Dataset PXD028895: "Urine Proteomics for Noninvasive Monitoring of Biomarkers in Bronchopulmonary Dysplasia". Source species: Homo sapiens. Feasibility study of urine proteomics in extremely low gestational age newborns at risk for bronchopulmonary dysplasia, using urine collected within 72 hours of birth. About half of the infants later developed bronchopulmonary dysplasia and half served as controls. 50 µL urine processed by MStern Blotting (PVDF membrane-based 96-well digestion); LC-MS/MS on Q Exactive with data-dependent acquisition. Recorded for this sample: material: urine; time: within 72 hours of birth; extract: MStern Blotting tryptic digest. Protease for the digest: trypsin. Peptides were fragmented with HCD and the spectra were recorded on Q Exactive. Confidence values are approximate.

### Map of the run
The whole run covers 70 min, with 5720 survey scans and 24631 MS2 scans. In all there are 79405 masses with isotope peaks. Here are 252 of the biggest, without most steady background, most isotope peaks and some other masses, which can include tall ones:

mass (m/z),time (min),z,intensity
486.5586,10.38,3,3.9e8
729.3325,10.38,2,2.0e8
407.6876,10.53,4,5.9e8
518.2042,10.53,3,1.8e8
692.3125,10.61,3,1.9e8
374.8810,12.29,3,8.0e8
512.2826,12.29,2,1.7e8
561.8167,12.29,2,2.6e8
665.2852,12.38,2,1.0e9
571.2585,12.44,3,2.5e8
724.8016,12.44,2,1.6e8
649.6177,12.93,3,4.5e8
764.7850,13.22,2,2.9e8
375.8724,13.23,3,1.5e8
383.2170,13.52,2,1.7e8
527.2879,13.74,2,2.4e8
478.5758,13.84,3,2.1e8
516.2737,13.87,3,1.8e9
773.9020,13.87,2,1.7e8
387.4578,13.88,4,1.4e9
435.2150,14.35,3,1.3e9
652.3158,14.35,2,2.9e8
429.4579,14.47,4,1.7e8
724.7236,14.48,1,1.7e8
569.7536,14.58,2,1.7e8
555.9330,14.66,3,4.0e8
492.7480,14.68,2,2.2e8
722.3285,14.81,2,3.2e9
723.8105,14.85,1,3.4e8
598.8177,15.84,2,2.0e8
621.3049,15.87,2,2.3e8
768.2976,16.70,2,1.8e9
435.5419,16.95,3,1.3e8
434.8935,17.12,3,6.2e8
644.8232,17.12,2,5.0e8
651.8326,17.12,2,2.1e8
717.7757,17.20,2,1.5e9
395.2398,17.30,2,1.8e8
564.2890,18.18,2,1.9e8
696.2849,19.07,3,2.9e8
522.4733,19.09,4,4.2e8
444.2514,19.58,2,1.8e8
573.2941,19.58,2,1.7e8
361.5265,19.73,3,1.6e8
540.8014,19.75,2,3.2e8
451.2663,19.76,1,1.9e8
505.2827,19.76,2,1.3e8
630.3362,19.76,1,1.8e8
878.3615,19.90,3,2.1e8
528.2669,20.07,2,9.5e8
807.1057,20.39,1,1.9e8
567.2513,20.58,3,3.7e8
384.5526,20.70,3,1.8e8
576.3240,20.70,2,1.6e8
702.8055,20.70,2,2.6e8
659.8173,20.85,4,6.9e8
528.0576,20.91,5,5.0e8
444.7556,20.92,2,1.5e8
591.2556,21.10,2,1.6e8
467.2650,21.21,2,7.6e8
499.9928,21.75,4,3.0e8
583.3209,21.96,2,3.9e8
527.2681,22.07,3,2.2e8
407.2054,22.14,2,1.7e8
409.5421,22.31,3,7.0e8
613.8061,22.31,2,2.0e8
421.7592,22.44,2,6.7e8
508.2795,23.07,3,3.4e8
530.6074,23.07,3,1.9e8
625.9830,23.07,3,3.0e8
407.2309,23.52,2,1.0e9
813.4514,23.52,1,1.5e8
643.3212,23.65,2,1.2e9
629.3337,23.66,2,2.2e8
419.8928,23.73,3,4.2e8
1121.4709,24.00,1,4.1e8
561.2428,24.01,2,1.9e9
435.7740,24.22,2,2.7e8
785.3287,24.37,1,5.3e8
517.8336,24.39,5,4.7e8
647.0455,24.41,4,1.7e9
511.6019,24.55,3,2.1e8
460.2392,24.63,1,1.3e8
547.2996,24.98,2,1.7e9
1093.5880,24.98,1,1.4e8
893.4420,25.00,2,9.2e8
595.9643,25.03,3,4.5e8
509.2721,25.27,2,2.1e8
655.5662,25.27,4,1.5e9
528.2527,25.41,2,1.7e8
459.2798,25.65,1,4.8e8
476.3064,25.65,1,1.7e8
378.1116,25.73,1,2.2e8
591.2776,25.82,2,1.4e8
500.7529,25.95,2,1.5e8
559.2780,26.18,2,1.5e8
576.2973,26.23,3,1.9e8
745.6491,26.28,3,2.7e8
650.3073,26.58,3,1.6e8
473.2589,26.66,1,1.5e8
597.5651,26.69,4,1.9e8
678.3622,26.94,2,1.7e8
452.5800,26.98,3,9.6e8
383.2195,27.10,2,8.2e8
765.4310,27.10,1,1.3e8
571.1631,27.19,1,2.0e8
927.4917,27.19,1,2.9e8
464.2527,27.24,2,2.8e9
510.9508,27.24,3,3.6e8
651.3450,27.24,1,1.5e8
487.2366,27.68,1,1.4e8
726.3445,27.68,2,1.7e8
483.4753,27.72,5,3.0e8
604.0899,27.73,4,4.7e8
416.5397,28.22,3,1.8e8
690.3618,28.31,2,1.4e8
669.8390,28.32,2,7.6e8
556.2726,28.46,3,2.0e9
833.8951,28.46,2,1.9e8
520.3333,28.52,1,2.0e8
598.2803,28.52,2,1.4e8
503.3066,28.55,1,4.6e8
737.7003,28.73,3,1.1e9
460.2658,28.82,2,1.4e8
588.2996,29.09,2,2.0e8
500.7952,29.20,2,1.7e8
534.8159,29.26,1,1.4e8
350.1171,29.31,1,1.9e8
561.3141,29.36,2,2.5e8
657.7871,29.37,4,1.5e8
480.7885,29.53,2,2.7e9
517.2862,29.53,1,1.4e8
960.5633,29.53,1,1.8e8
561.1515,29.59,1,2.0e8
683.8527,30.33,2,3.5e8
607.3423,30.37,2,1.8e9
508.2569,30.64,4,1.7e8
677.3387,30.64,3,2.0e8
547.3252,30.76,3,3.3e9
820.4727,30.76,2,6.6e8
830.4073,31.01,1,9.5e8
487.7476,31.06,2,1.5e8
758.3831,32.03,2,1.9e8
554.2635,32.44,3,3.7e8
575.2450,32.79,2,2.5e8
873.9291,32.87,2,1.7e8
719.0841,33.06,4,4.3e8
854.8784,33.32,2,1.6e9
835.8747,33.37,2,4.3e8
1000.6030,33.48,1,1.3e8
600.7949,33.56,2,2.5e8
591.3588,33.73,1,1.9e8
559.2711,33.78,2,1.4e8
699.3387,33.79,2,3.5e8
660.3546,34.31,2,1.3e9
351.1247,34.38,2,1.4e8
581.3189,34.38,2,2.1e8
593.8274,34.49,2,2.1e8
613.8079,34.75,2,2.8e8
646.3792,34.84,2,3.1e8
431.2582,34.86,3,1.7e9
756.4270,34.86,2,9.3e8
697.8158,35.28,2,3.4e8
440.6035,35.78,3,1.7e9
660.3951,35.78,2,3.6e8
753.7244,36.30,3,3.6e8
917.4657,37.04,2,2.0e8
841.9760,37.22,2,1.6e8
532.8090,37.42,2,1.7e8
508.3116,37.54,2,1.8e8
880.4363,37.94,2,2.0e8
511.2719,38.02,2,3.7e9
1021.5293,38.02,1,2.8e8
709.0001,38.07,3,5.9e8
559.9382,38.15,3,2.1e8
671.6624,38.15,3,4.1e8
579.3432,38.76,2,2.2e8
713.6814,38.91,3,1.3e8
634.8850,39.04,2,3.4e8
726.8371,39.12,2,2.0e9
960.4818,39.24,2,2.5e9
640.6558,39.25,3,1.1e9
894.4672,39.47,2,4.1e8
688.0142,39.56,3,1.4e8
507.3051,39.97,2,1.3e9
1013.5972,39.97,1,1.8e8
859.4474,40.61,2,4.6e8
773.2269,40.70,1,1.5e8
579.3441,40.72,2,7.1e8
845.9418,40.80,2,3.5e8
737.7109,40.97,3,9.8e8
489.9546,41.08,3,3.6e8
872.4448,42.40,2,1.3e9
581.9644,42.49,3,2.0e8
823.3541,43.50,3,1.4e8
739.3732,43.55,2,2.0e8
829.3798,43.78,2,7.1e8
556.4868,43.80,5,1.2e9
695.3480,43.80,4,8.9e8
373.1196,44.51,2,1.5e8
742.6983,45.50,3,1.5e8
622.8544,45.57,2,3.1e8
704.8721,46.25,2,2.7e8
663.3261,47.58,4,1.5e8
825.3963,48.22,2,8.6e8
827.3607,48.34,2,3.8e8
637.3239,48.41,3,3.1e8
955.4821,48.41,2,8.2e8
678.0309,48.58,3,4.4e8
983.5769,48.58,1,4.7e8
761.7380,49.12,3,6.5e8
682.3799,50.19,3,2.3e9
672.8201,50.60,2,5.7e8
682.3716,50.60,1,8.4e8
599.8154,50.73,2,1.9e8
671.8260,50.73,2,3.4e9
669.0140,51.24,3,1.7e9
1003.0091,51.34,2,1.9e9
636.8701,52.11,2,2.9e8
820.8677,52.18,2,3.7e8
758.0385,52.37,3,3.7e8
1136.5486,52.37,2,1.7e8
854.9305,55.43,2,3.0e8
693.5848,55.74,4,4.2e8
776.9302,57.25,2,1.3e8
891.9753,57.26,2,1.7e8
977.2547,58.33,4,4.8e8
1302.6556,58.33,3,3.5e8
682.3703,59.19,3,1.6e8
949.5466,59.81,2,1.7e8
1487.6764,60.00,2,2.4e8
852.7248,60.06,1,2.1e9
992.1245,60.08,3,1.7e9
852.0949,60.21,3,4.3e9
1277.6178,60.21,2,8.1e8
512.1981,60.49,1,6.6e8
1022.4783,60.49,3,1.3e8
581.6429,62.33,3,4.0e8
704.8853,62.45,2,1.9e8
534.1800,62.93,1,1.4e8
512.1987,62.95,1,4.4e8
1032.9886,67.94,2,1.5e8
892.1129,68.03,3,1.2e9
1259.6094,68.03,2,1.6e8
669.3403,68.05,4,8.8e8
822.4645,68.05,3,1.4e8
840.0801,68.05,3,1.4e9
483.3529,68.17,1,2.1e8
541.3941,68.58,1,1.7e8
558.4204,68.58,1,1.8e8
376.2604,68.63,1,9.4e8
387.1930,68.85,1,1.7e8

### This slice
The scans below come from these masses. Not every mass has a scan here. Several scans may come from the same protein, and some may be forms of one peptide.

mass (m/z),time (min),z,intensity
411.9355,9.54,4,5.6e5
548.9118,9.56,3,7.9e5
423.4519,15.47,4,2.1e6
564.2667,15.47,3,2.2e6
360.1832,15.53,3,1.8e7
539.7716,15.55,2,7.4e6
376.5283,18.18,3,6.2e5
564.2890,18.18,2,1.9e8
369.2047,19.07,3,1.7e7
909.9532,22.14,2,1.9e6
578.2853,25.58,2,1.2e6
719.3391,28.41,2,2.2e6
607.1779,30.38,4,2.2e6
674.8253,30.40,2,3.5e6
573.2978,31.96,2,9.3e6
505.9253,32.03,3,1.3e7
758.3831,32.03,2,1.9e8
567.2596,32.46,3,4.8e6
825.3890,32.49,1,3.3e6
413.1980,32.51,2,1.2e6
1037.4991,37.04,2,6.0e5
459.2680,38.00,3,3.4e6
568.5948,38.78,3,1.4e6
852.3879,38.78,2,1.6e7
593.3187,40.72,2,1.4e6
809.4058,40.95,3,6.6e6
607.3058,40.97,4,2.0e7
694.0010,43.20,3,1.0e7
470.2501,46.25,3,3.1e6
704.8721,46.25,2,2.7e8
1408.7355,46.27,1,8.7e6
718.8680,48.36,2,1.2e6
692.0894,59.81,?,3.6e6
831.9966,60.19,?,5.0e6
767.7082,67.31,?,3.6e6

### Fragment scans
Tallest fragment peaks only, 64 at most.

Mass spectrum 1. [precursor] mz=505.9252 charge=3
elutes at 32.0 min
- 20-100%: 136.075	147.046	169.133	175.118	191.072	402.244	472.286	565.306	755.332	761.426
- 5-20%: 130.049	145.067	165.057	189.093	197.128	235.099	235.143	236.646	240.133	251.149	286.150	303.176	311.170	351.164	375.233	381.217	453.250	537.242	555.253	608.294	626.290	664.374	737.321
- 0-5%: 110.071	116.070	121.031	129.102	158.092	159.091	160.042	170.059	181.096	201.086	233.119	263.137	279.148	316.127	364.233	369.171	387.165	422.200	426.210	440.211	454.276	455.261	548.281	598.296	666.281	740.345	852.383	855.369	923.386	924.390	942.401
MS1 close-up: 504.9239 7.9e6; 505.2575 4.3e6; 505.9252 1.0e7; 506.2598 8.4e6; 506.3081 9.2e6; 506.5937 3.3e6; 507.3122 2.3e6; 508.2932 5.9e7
Best hit: (pyro)-QKWEAEPVYVQR 0.99
From: Zinc-alpha-2-glycoprotein (AZGP1, P25311)
Marked peaks: 136.075 imm(Y) | 158.092 y1-NH3 | 159.091 imm(W) | 169.133 internal-PV-CO | 175.118 y1 | 197.128 internal-PV | 201.086 internal-EA | 235.143 internal-VY-CO | 240.133 b2 | 263.137 internal-VY | 286.150 y2-NH3 | 303.176 y2 | 316.127 internal-WE | 381.217 y6++ | 387.165 internal-WEA | 402.244 y3 | 426.210 b3 | 537.242 b4-H2O | 548.281 y4-NH3 | 555.253 b4 | 565.306 y4 | 598.296 a5 | 626.290 b5 | 664.374 y5 | 737.321 b6-H2O | 755.332 b6 | 761.426 y6 | 852.383 b7

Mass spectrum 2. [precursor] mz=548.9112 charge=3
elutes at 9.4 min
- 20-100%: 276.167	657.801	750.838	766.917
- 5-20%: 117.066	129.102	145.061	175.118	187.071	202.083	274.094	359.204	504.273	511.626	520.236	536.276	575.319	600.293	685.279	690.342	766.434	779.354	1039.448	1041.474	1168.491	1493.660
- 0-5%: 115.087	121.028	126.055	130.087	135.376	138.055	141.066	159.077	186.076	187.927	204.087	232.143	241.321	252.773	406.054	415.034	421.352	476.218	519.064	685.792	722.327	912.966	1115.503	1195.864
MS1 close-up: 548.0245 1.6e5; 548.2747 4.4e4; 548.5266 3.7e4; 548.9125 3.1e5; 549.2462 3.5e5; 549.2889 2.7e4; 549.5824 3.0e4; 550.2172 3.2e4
Best hit: SGGEDESRHDALDTR 0.99
From: Disintegrin and metalloproteinase domain-containing protein 22 (ADAM22, Q9P0K1)
Marked peaks: 117.066 a2 | 145.061 b2 | 159.077 internal-GE-CO | 175.118 y1 | 187.071 internal-GE | 202.083 b3 | 276.167 y2 | 504.273 y4 | 575.319 y5 | 600.293 y10++ | 657.801 y11++ | 685.279 b13++ | 690.342 y6 | 722.327 y12++ | 750.838 y13++ | 779.354 y14++

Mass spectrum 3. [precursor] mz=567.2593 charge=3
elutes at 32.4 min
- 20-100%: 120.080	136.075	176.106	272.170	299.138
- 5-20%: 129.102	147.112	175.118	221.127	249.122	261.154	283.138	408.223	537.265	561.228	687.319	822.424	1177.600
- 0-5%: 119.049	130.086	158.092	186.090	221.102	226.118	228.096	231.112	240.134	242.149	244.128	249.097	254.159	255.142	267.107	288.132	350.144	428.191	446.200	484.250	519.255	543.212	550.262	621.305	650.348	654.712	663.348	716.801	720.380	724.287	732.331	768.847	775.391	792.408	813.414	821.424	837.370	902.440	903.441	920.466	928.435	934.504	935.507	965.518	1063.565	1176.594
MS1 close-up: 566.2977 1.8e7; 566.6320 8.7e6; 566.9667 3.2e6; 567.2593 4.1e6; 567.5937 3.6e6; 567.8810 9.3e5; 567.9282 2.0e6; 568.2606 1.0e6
Best hit: YYYD(-h2o)GKDYIEFNK 0.70
From: Zinc-alpha-2-glycoprotein (AZGP1, P25311), if the peptide is right
Marked peaks: 120.080 imm(F) | 129.102 y1-H2O | 130.086 y1-NH3 | 136.075 imm(Y) | 147.112 y1 | 244.128 y2-NH3 | 261.154 y2 | 283.138 internal-D(-h2o)GK | 299.138 a2 | 408.223 y3 | 446.200 internal-YD(-h2o)GK | 519.255 y4-H2O | 537.265 y4 | 650.348 y5 | 687.319 y11++ | 768.847 y12++ | 813.414 y6 | 928.435 y7

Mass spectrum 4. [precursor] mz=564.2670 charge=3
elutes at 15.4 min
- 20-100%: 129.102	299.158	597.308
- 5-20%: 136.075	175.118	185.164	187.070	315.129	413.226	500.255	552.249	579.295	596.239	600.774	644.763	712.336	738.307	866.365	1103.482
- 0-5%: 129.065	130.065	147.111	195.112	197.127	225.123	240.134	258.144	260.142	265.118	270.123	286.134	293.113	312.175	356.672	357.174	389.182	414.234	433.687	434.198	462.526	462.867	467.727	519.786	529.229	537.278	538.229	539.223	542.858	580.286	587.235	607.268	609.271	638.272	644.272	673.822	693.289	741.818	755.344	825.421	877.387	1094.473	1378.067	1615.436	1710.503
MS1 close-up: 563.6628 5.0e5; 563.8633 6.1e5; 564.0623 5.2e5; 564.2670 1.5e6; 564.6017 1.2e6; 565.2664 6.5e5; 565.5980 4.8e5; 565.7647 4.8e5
Best hit: MKEYGEQIDPSTHR 0.99
From: Protein canopy homolog 2 (CNPY2, Q9Y2B0)
Marked peaks: 136.075 imm(Y) | 175.118 y1 | 187.070 internal-GE | 240.134 internal-KE-H2O | 258.144 internal-KE | 260.142 b2 | 265.118 internal-EY-CO | 293.113 internal-EY | 299.158 y5++ | 312.175 y2 | 315.129 internal-GEQ | 356.672 y6++ | 357.174 internal-QID | 389.182 b3 | 413.226 y3 | 433.687 b7++ | 500.255 y4 | 539.223 b9-NH3++ | 552.249 b4 | 579.295 y5-H2O | 580.286 y5-NH3 | 597.308 y5 | 609.271 b5 | 712.336 y6 | 738.307 b6 | 825.421 y7 | 866.365 b7 | 1094.473 b9

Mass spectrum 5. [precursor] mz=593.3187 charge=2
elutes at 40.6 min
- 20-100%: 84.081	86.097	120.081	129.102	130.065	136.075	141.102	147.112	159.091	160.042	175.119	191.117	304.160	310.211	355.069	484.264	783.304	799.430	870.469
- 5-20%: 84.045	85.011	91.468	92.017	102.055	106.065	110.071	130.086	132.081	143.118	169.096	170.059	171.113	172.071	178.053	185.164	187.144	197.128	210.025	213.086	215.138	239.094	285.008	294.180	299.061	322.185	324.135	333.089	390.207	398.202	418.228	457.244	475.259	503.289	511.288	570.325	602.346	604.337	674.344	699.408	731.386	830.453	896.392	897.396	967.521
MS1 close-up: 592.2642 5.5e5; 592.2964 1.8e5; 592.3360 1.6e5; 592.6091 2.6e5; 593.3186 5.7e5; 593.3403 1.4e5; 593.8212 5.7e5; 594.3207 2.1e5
Best hit: AFPATQIYFK 0.99
From: Netrin receptor UNC5B (UNC5B, Q8IZJ1)
Marked peaks: 84.045 imm(Q-NH3) | 84.081 imm(K-NH3) | 86.097 imm(L/I) | 120.081 imm(F) | 129.102 y1-H2O | 130.086 y1-NH3 | 136.075 imm(Y) | 147.112 y1 | 191.117 a2 | 294.180 y2 | 398.202 internal-PATQ | 457.244 y3 | 475.259 y8-H2O++ | 484.264 y8++ | 511.288 internal-PATQI | 570.325 y4 | 674.344 internal-PATQIY | 799.430 y6 | 870.469 y7 | 967.521 y8

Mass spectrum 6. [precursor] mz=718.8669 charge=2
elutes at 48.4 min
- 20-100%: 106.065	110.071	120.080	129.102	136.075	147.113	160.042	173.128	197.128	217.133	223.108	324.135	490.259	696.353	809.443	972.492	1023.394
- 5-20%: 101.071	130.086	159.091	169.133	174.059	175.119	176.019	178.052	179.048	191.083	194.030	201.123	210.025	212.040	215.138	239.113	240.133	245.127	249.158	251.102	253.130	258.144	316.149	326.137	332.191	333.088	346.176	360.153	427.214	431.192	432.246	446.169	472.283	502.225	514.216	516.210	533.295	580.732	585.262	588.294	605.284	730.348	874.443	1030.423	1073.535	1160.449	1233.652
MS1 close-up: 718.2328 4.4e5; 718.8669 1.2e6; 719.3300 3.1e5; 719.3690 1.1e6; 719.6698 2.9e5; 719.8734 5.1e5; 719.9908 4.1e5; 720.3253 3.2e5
Best hit: YSLTYIYTGLS(fo)K 0.85
From: Zinc-alpha-2-glycoprotein (AZGP1, P25311)
Marked peaks: 129.102 y1-H2O | 130.086 y1-NH3 | 136.075 imm(Y) | 147.113 y1 | 223.108 a2 | 251.102 b2 | 346.176 b3-H2O | 432.246 y4 | 533.295 y5 | 696.353 y6 | 809.443 y7 | 972.492 y8 | 1073.535 y9

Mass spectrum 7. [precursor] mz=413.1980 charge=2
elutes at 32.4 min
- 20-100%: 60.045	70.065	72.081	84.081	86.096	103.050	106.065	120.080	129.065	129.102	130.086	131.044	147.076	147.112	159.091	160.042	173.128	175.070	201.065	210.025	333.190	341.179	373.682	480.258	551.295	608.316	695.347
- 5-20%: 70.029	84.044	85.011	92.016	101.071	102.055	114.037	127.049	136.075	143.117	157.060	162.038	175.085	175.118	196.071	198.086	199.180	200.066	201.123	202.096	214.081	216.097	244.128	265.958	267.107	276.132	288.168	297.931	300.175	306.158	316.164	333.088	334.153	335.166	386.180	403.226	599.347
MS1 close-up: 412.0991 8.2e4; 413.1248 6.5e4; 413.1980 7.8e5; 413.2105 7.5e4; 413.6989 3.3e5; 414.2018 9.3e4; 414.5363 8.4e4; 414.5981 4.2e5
Best hit: (carb)-SSGAFWK 0.90
From: Zinc-alpha-2-glycoprotein (AZGP1, P25311)
Marked peaks: 60.045 imm(S) | 84.081 imm(K-NH3) | 103.050 a1 | 120.080 imm(F) | 129.102 y1-H2O | 130.086 y1-NH3 | 131.044 b1 | 147.112 y1 | 159.091 imm(W) | 198.086 internal-SGA-H2O | 200.066 b2-H2O | 216.097 internal-SGA | 276.132 internal-GAF | 316.164 y2-NH3 | 333.190 y2 | 480.258 y3 | 551.295 y4 | 608.316 y5 | 695.347 y6

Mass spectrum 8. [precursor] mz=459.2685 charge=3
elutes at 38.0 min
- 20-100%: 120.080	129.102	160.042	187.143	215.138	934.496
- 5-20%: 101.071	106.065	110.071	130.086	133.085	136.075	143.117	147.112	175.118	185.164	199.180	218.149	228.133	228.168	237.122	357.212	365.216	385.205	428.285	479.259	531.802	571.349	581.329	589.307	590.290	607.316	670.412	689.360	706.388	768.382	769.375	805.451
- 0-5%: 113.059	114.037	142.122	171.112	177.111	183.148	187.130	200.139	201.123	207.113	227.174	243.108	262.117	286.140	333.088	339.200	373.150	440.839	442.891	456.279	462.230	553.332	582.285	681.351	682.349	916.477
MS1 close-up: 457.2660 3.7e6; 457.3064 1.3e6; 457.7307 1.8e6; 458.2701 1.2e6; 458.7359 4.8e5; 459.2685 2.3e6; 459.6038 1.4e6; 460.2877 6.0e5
Best hit: TLVKEVVQNFAK 0.99
From: Coactosin-like protein (COTL1, Q14019)
Marked peaks: 101.071 imm(Q) | 120.080 imm(F) | 129.102 y1-H2O | 130.086 y1-NH3 | 147.112 y1 | 187.143 a2 | 200.139 y2-H2O | 201.123 y2-NH3 | 215.138 b2 | 218.149 y2 | 228.133 internal-VQ | 228.168 internal-VK | 243.108 internal-QN | 262.117 internal-NF | 339.200 internal-VKE-H2O | 357.212 internal-VKE | 365.216 y3 | 456.279 internal-VKEV | 462.230 y4-NH3 | 479.259 y4 | 531.802 y9++ | 553.332 b5-H2O | 581.329 y10++ | 590.290 y5-NH3 | 607.316 y5 | 670.412 b6 | 689.360 y6-NH3 | 706.388 y6 | 805.451 y7 | 916.477 y8-H2O | 934.496 y8

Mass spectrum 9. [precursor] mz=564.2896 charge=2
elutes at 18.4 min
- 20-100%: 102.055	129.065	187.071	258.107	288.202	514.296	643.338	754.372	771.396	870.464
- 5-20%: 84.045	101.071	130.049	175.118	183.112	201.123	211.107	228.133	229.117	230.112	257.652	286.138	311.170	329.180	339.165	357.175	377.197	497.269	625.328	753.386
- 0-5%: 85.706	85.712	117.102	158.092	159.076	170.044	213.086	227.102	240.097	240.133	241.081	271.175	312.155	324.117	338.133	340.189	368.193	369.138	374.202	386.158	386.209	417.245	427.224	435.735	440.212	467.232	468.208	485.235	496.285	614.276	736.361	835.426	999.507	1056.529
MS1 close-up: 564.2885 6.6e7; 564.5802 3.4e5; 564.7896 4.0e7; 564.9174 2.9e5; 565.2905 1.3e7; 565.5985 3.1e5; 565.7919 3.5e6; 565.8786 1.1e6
Best hit: AGEVQEPELR 0.99
From: Zinc-alpha-2-glycoprotein (AZGP1, P25311)
Marked peaks: 84.045 imm(E-H2O) | 101.071 a2 | 102.055 imm(E) | 129.065 b2 | 158.092 y1-NH3 | 159.076 internal-GE-CO | 175.118 y1 | 187.071 internal-GE | 201.123 internal-EV-CO | 211.107 internal-EV-H2O | 227.102 internal-EP | 228.133 internal-VQ | 229.117 internal-EV | 230.112 a3 | 240.097 b3-H2O | 258.107 b3 | 271.175 y2-NH3 | 286.138 internal-GEV | 288.202 y2 | 329.180 a4 | 339.165 b4-H2O | 357.175 b4 | 377.197 y6-H2O++ | 417.245 y3 | 427.224 y7-NH3++ | 435.735 y7++ | 468.208 b5-NH3 | 485.235 b5 | 496.285 y4-H2O | 497.269 y4-NH3 | 514.296 y4 | 614.276 b6 | 625.328 y5-H2O | 643.338 y5 | 753.386 y6-H2O | 754.372 y6-NH3 | 771.396 y6 | 870.464 y7 | 999.507 y8 | 1056.529 y9

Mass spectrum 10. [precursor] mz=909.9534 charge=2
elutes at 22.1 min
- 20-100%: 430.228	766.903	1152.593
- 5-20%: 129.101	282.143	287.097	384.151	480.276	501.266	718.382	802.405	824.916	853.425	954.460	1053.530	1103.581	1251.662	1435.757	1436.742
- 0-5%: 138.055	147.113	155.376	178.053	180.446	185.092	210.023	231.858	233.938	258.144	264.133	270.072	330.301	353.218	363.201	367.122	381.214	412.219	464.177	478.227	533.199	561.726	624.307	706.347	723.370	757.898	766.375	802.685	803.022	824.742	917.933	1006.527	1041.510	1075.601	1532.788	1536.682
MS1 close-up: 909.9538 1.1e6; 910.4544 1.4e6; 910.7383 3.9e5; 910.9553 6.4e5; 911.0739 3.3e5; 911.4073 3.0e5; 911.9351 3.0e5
Best hit: (carb)-QDPPSVVVTSHQAPGEK 0.70
From: Zinc-alpha-2-glycoprotein (AZGP1, P25311), if the peptide is right
Marked peaks: 129.101 y1-H2O | 147.113 y1 | 185.092 internal-PS | 258.144 y2-H2O | 264.133 internal-PPS-H2O | 270.072 b2-NH3 | 282.143 internal-PPS | 287.097 b2 | 367.122 b3-NH3 | 381.214 internal-PPSV | 384.151 b3 | 412.219 y4-H2O | 430.228 y4 | 464.177 b4-NH3 | 501.266 y5 | 718.382 y14++ | 757.898 y15-H2O++ | 766.375 b7 | 766.903 y15++ | 853.425 y8 | 954.460 y9 | 1053.530 b10 | 1152.593 y11 | 1251.662 y12 | 1435.757 y14 | 1532.788 y15

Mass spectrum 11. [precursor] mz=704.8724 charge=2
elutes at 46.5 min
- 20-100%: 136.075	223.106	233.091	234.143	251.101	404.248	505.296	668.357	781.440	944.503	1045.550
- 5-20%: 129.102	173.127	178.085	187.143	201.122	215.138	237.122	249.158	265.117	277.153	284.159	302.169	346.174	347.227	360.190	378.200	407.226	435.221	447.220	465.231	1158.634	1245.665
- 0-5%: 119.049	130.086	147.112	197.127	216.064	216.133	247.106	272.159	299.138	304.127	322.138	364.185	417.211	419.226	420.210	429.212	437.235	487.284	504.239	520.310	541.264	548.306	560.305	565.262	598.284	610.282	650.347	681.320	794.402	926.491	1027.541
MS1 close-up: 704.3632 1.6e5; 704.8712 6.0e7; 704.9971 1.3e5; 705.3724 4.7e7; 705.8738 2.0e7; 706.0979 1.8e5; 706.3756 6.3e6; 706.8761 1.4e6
Compared with scan 6, this peptide measures about 27.99 Da lighter. Shared peaks include scan 6's b2 and y1. Shifted by that mass: that scan's y4 to 404.248, y5 to 505.296, y6 to 668.357, y7 to 781.440, y8 to 944.503.
Best hit: YSLTYIYTGLSK 0.99
From: Zinc-alpha-2-glycoprotein (AZGP1, P25311)
Marked peaks: 129.102 y1-H2O | 130.086 y1-NH3 | 136.075 imm(Y) | 147.112 y1 | 173.127 internal-SL-CO | 187.143 internal-LT-CO | 197.127 internal-LT-H2O | 201.122 internal-SL | 215.138 internal-LT | 216.133 y2-H2O | 223.106 a2 | 233.091 b2-H2O | 234.143 y2 | 237.122 internal-TY-CO | 247.106 internal-TY-H2O | 249.158 internal-YI-CO | 251.101 b2 | 265.117 internal-TY | 272.159 internal-TGL | 277.153 internal-YI | 284.159 internal-SLT-H2O | 302.169 internal-SLT | 304.127 internal-YTG-H2O | 322.138 internal-YTG | 346.174 b3-H2O | 347.227 y3 | 360.190 internal-LTY-H2O | 364.185 b3 | 378.200 internal-LTY | 404.248 y4 | 435.221 internal-IYTG | 437.235 a4 | 447.220 b4-H2O | 465.231 b4 | 487.284 y5-H2O | 505.296 y5 | 541.264 internal-TYIY | 610.282 b5-H2O | 650.347 y6-H2O | 668.357 y6 | 781.440 y7 | 926.491 y8-H2O | 944.503 y8 | 1027.541 y9-H2O | 1045.550 y9 | 1158.634 y10 | 1245.665 y11

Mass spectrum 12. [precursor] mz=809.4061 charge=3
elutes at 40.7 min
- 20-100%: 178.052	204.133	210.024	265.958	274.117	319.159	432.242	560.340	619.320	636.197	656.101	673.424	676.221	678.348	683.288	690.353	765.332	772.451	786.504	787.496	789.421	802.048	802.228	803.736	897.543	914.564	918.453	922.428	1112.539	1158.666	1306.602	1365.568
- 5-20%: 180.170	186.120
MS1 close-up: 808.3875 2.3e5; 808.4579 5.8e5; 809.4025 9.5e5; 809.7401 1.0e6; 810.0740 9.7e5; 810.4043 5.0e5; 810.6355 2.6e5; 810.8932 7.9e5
Best hit: (pyro)-QLKEHAVEGDC(cam)DFQLLKLDGK 0.99
From: Alpha-2-HS-glycoprotein (AHSG, P02765)
Marked peaks: 204.133 y2 | 319.159 y3 | 432.242 y4 | 560.340 y5 | 619.320 b5 | 673.424 y6 | 683.288 b12++ | 690.353 b6 | 786.504 y7 | 789.421 b7 | 803.736 precursor-NH3+++ | 897.543 y8-NH3 | 914.564 y8 | 918.453 b8 | 1365.568 b12

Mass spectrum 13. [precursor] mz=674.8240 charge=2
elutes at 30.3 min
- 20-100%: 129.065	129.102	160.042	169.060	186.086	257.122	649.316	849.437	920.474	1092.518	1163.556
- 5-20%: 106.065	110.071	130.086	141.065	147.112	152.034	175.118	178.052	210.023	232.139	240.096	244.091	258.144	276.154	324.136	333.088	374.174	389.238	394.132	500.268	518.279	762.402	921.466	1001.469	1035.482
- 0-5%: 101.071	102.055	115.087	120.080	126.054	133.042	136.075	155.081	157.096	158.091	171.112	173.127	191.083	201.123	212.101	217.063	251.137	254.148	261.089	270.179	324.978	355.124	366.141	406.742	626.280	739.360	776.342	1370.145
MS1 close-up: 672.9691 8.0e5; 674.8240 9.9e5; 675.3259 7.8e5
Best hit: GQAGDASLMELEK 0.99
From: Disintegrin and metalloproteinase domain-containing protein 22 (ADAM22, Q9P0K1)
Marked peaks: 101.071 imm(Q) | 102.055 imm(E) | 129.065 internal-AG | 129.102 y1-H2O | 130.086 y1-NH3 | 147.112 y1 | 158.091 a2 | 169.060 b2-NH3 | 173.127 internal-SL-CO | 186.086 b2 | 201.123 internal-SL | 240.096 b3-NH3 | 244.091 internal-AGD | 257.122 b3 | 258.144 y2-H2O | 261.089 internal-ME | 276.154 y2 | 374.174 internal-LME | 389.238 y3 | 500.268 y4-H2O | 518.279 y4 | 649.316 y5 | 762.402 y6 | 849.437 y7 | 920.474 y8 | 1092.518 y10 | 1163.556 y11

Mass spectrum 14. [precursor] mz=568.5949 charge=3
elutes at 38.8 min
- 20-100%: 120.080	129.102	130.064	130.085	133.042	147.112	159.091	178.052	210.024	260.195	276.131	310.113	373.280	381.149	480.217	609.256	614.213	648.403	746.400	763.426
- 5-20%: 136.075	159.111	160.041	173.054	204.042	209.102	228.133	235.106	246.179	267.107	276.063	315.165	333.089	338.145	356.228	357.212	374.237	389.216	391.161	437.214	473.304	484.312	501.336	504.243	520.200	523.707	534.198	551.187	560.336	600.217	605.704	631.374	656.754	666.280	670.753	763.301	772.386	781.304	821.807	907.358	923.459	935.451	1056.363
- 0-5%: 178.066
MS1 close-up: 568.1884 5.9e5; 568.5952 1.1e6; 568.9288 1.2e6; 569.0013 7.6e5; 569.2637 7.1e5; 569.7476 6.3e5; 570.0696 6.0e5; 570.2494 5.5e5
Best hit: (carb)-EHAVEGDC(cam)DFQLLK 0.90
From: Alpha-2-HS-glycoprotein (AHSG, P02765)
Marked peaks: 120.080 imm(F) | 129.102 y1-H2O | 130.085 y1-NH3 | 133.042 imm(C(cam)) | 147.112 y1 | 173.054 b1 | 209.102 internal-HA | 260.195 y2 | 276.063 internal-DC(cam) | 276.131 internal-FQ | 310.113 b2 | 373.280 y3 | 381.149 b3 | 389.216 internal-FQL | 391.161 b7++ | 437.214 internal-HAVE | 480.217 b4 | 484.312 y4-NH3 | 501.336 y4 | 504.243 internal-DFQL | 551.187 internal-C(cam)DFQ | 609.256 b5 | 631.374 y5-NH3 | 648.403 y5 | 666.280 b6 | 746.400 y6-NH3 | 763.301 b7-H2O | 763.426 y6 | 781.304 b7 | 923.459 y7 | 1056.363 b9

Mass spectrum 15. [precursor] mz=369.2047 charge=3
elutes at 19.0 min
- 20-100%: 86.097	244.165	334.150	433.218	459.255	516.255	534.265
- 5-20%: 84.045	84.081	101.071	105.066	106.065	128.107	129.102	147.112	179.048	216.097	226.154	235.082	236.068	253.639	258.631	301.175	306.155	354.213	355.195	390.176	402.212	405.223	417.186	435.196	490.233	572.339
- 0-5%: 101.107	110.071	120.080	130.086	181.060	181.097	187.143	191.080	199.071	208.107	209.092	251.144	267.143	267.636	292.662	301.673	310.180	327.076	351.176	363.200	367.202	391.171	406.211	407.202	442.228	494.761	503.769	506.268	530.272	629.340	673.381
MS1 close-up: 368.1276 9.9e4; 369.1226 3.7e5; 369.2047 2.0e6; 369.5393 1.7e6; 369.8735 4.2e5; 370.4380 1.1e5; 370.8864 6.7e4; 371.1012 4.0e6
Best hit: VN(-nh3)HVTLSQPK 0.70
From: Beta-2-microglobulin (B2M, P61769), if the peptide is right
Marked peaks: 84.045 imm(Q-NH3) | 84.081 imm(K-NH3) | 86.097 imm(L/I) | 101.071 imm(Q) | 101.107 imm(K) | 110.071 imm(H) | 129.102 y1-H2O | 130.086 y1-NH3 | 147.112 y1 | 208.107 b4-H2O++ | 216.097 internal-SQ | 226.154 y2-H2O | 235.082 internal-N(-nh3)H | 244.165 y2 | 258.631 b5-H2O++ | 267.636 b5++ | 306.155 a3 | 334.150 b3 | 354.213 y3-H2O | 355.195 y3-NH3 | 363.200 precursor-H2O+++ | 405.223 a4 | 433.218 b4 | 435.196 internal-N(-nh3)HVT | 442.228 y4-NH3 | 459.255 y4 | 494.761 y9-H2O++ | 503.769 y9++ | 506.268 a5 | 516.255 b5-H2O | 534.265 b5 | 572.339 y5 | 629.340 b6-H2O | 673.381 y6

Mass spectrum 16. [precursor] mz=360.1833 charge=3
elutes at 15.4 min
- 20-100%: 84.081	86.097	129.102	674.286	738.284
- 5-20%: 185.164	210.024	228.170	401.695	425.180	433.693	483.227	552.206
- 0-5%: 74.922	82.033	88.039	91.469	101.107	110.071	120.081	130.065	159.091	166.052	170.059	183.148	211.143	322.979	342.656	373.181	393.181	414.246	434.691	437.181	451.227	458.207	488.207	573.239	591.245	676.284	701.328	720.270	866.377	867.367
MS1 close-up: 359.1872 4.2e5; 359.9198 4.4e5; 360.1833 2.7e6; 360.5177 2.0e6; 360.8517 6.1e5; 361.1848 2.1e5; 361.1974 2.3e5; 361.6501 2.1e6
Best hit: IVKWDRDM(ox) 0.99
From: Beta-2-microglobulin (B2M, P61769)
Marked peaks: 84.081 imm(K-NH3) | 86.097 imm(L/I) | 88.039 imm(D) | 101.107 imm(K) | 159.091 imm(W) | 166.052 y1 | 185.164 a2 | 228.170 internal-VK | 373.181 y3-CH4SO | 401.695 y6-CH4SO++ | 414.246 internal-VKW | 425.180 y6-NH3++ | 433.693 y6++ | 437.181 y3 | 451.227 y7-CH4SO++ | 483.227 y7++ | 488.207 y4-CH4SO | 552.206 y4 | 573.239 internal-WDRD | 674.286 y5-CH4SO | 720.270 y5-H2O | 738.284 y5 | 866.377 y6

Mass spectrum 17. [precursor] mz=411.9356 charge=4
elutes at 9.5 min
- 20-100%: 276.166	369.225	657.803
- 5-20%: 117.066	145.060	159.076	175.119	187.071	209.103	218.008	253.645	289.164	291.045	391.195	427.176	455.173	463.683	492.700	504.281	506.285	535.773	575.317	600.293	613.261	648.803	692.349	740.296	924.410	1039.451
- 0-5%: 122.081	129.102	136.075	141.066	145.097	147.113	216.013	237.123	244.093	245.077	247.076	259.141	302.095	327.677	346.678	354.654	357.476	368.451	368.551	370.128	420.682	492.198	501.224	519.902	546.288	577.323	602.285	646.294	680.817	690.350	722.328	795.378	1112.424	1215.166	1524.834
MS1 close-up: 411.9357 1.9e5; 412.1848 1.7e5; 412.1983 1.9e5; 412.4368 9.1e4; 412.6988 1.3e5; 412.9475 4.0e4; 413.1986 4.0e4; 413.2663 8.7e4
The same neutral mass as scan 2, in a different charge state and at about the same time. Recurring here: scan 2's y1, y2, y4, y5, y6, y10++, y11++ and y12++.
Best hit: SGGEDESRHDALDTR 0.99
From: Disintegrin and metalloproteinase domain-containing protein 22 (ADAM22, Q9P0K1)
Marked peaks: 117.066 a2 | 145.060 b2 | 159.076 internal-GE-CO | 175.119 y1 | 187.071 internal-GE | 244.093 internal-GGE | 245.077 internal-ED | 259.141 y2-NH3 | 276.166 y2 | 357.476 b10+++ | 391.195 y3 | 504.281 y4 | 519.902 y14+++ | 535.773 y9++ | 575.317 y5 | 600.293 y10++ | 648.803 y11-H2O++ | 657.803 y11++ | 690.350 y6 | 722.328 y12++
Probably co-isolated: MDAHPPR, charge 2, m/z 412.20; its peaks: 247.076 b2 | 369.225 y3 | 455.173 b4 | 506.285 y4 | 577.323 y5 | 692.349 y6

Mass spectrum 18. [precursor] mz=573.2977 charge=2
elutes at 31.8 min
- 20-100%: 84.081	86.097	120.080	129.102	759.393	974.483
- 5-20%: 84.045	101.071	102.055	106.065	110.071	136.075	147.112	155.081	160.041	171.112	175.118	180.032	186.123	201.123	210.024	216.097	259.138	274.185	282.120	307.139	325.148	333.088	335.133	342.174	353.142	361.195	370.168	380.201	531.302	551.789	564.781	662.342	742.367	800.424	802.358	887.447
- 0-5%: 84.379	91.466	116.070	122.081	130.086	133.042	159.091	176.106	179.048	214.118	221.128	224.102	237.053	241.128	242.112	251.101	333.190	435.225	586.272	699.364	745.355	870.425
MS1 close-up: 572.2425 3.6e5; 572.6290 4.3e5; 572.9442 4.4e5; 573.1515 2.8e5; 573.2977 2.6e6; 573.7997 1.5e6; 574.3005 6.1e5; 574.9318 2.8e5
Best hit: (carb)-KSQPMGLWR 0.80 or K(carb)SQPMGLWR 0.05
From: Zinc-alpha-2-glycoprotein (AZGP1, P25311)
Marked peaks (first sequence): 84.045 imm(Q-NH3) | 84.081 imm(K-NH3) | 86.097 imm(L/I) | 101.071 imm(Q) | 159.091 imm(W) | 171.112 internal-GL | 175.118 y1 | 216.097 internal-SQ | 241.128 b2-H2O | 242.112 b2-NH3 | 259.138 b2 | 361.195 y2 | 370.168 b3-NH3 | 380.201 y6++ | 531.302 y4 | 564.781 precursor-NH3++ | 662.342 y5 | 742.367 y6-NH3 | 759.393 y6 | 870.425 y7-NH3 | 887.447 y7 | 974.483 y8

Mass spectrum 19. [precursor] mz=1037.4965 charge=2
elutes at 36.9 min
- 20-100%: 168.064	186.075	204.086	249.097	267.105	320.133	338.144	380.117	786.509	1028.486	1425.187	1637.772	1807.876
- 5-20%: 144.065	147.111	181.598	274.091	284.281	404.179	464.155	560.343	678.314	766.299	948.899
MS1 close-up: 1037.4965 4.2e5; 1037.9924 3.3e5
Relative to scan 12, the neutral mass is about 352.22 Da lighter. The peaks in common include that scan's y5 and y7. Shifted by that mass: scan 12's b5 to 267.105 (b2 here), b6 to 338.144 (b3 here).
Best hit: EHAVEGDC(cam)DFQLLKLDGK 0.90
From: Alpha-2-HS-glycoprotein (AHSG, P02765)
Marked peaks: 147.111 y1 | 249.097 b2-H2O | 267.105 b2 | 320.133 b3-H2O | 338.144 b3 | 560.343 y5 | 786.509 y7 | 1028.486 precursor-H2O++ | 1637.772 y14 | 1807.876 y16

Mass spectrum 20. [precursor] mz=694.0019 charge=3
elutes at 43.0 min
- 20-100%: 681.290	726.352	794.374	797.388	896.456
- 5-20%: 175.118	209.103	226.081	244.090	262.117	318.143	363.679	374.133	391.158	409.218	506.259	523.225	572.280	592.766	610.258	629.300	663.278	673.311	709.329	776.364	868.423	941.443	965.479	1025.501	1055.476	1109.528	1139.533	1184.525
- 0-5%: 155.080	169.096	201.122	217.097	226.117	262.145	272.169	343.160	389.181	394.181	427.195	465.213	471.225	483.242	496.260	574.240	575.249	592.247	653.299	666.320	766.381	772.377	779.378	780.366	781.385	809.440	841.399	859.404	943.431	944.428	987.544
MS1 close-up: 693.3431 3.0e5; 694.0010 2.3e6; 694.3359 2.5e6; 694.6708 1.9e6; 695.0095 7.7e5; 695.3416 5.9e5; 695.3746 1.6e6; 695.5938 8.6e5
Best hit: AHGQESAIFNEVAPGYFSR 0.99
From: Secreted and transmembrane protein 1 (SECTM1, Q8WVN6)
Marked peaks: 155.080 internal-PG | 169.096 internal-AP | 175.118 y1 | 209.103 b2 | 226.081 internal-NE-H2O | 226.117 internal-APG | 244.090 internal-NE | 262.117 b5++ | 318.143 internal-PGY | 343.160 internal-NEV | 363.679 y6++ | 389.181 b8-NH3++ | 391.158 internal-FNE | 394.181 b4 | 409.218 y3 | 465.213 internal-PGYF | 471.225 b9++ | 523.225 b5 | 572.280 y4 | 592.247 b6-H2O | 592.766 b11++ | 610.258 b6 | 629.300 y5 | 653.299 a7 | 663.278 b7-H2O | 681.290 b7 | 709.329 y6-NH3 | 726.352 y6 | 766.381 a8 | 776.364 b8-H2O | 779.378 y14++ | 780.366 y7-NH3 | 794.374 b8 | 797.388 y7 | 896.456 y8 | 941.443 b9 | 944.428 b18-H2O++ | 1025.501 y9 | 1055.476 b10 | 1139.533 y10 | 1184.525 b11

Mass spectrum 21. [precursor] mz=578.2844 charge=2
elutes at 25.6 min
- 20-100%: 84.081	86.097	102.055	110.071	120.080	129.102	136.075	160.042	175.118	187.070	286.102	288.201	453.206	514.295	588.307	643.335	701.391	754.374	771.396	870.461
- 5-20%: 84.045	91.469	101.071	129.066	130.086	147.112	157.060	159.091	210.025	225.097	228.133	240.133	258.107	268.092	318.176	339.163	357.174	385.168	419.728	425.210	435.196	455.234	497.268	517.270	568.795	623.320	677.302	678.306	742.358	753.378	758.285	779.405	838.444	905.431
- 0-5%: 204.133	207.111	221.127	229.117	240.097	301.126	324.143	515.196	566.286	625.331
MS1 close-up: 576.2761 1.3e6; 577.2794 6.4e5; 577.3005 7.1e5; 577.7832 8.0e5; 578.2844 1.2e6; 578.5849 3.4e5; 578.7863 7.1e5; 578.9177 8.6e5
Compared with scan 9, the neutral mass is about 27.99 Da heavier. Shared peaks include that scan's y1, y2, y4, y5, y6 and y7. Moved by the same mass: scan 9's b2 to 157.060, b3 to 286.102, b4 to 385.168.
Best hit: (fo)-AGEVQEPELR 0.80
From: Zinc-alpha-2-glycoprotein (AZGP1, P25311), if the peptide is right
Marked peaks: 84.045 imm(E-H2O) | 86.097 imm(L/I) | 101.071 imm(Q) | 102.055 imm(E) | 129.066 a2 | 157.060 b2 | 175.118 y1 | 258.107 a3 | 268.092 b3-H2O | 286.102 b3 | 288.201 y2 | 357.174 a4 | 385.168 b4 | 497.268 y4-NH3 | 514.295 y4 | 625.331 y5-H2O | 643.335 y5 | 753.378 y6-H2O | 754.374 y6-NH3 | 771.396 y6 | 870.461 y7

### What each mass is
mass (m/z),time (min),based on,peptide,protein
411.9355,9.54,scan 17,SGGEDESRHDALDTR,ADAM22
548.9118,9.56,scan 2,SGGEDESRHDALDTR,ADAM22
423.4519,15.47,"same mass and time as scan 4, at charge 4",MKEYGEQIDPSTHR,CNPY2
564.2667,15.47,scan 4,MKEYGEQIDPSTHR,CNPY2
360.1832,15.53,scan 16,IVKWDRDM(ox),B2M
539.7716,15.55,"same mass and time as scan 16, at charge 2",IVKWDRDM(ox),B2M
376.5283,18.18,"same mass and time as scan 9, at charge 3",AGEVQEPELR,AZGP1
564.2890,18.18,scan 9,AGEVQEPELR,AZGP1
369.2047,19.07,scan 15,VN(-nh3)HVTLSQPK (uncertain),"B2M, if the peptide is right"
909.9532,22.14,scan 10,(carb)-QDPPSVVVTSHQAPGEK (uncertain),"AZGP1, if the peptide is right"
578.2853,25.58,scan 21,(fo)-AGEVQEPELR (uncertain),"AZGP1, if the peptide is right"
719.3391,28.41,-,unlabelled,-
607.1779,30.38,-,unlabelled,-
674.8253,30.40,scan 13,GQAGDASLMELEK,ADAM22
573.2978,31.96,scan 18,(carb)-KSQPMGLWR (site uncertain),AZGP1
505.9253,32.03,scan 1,(pyro)-QKWEAEPVYVQR,AZGP1
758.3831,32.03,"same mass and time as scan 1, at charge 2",(pyro)-QKWEAEPVYVQR,AZGP1
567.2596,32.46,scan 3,YYYD(-h2o)GKDYIEFNK (uncertain),"AZGP1, if the peptide is right"
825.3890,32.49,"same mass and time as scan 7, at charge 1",(carb)-SSGAFWK,AZGP1
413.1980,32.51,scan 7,(carb)-SSGAFWK,AZGP1
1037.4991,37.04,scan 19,EHAVEGDC(cam)DFQLLKLDGK,AHSG
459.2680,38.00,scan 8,TLVKEVVQNFAK,COTL1
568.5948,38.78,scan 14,(carb)-EHAVEGDC(cam)DFQLLK,AHSG
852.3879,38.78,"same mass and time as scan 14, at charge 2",(carb)-EHAVEGDC(cam)DFQLLK,AHSG
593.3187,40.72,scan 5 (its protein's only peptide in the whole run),AFPATQIYFK,UNC5B (rests on one peptide)
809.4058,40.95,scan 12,(pyro)-QLKEHAVEGDC(cam)DFQLLKLDGK,AHSG
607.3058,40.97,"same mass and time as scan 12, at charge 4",(pyro)-QLKEHAVEGDC(cam)DFQLLKLDGK,AHSG
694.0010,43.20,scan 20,AHGQESAIFNEVAPGYFSR,SECTM1
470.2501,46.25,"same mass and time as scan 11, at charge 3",YSLTYIYTGLSK,AZGP1
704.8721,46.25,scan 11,YSLTYIYTGLSK,AZGP1
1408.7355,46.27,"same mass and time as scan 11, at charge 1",YSLTYIYTGLSK,AZGP1
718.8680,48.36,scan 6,YSLTYIYTGLS(fo)K,AZGP1
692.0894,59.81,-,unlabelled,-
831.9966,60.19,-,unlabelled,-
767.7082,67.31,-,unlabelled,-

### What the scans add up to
- Scans 1, 6, 7, 9, 11 and 18: 5 peptides of Zinc-alpha-2-glycoprotein (AZGP1, P25311). These scans cover residues 28-39, 67-75, 130-136, 166-177 and 242-251 of its 298 residues. Scans 3, 10 and 21 may belong here too.
- Scans 2, 13 and 17: 2 peptides of Disintegrin and metalloproteinase domain-containing protein 22 (ADAM22, Q9P0K1). These scans cover residues 26-38 and 59-73 of its 906 residues.
- Scans 12, 14 and 19: 3 peptides of Alpha-2-HS-glycoprotein (AHSG, P02765). These scans cover residues 104-124 of its 367 residues.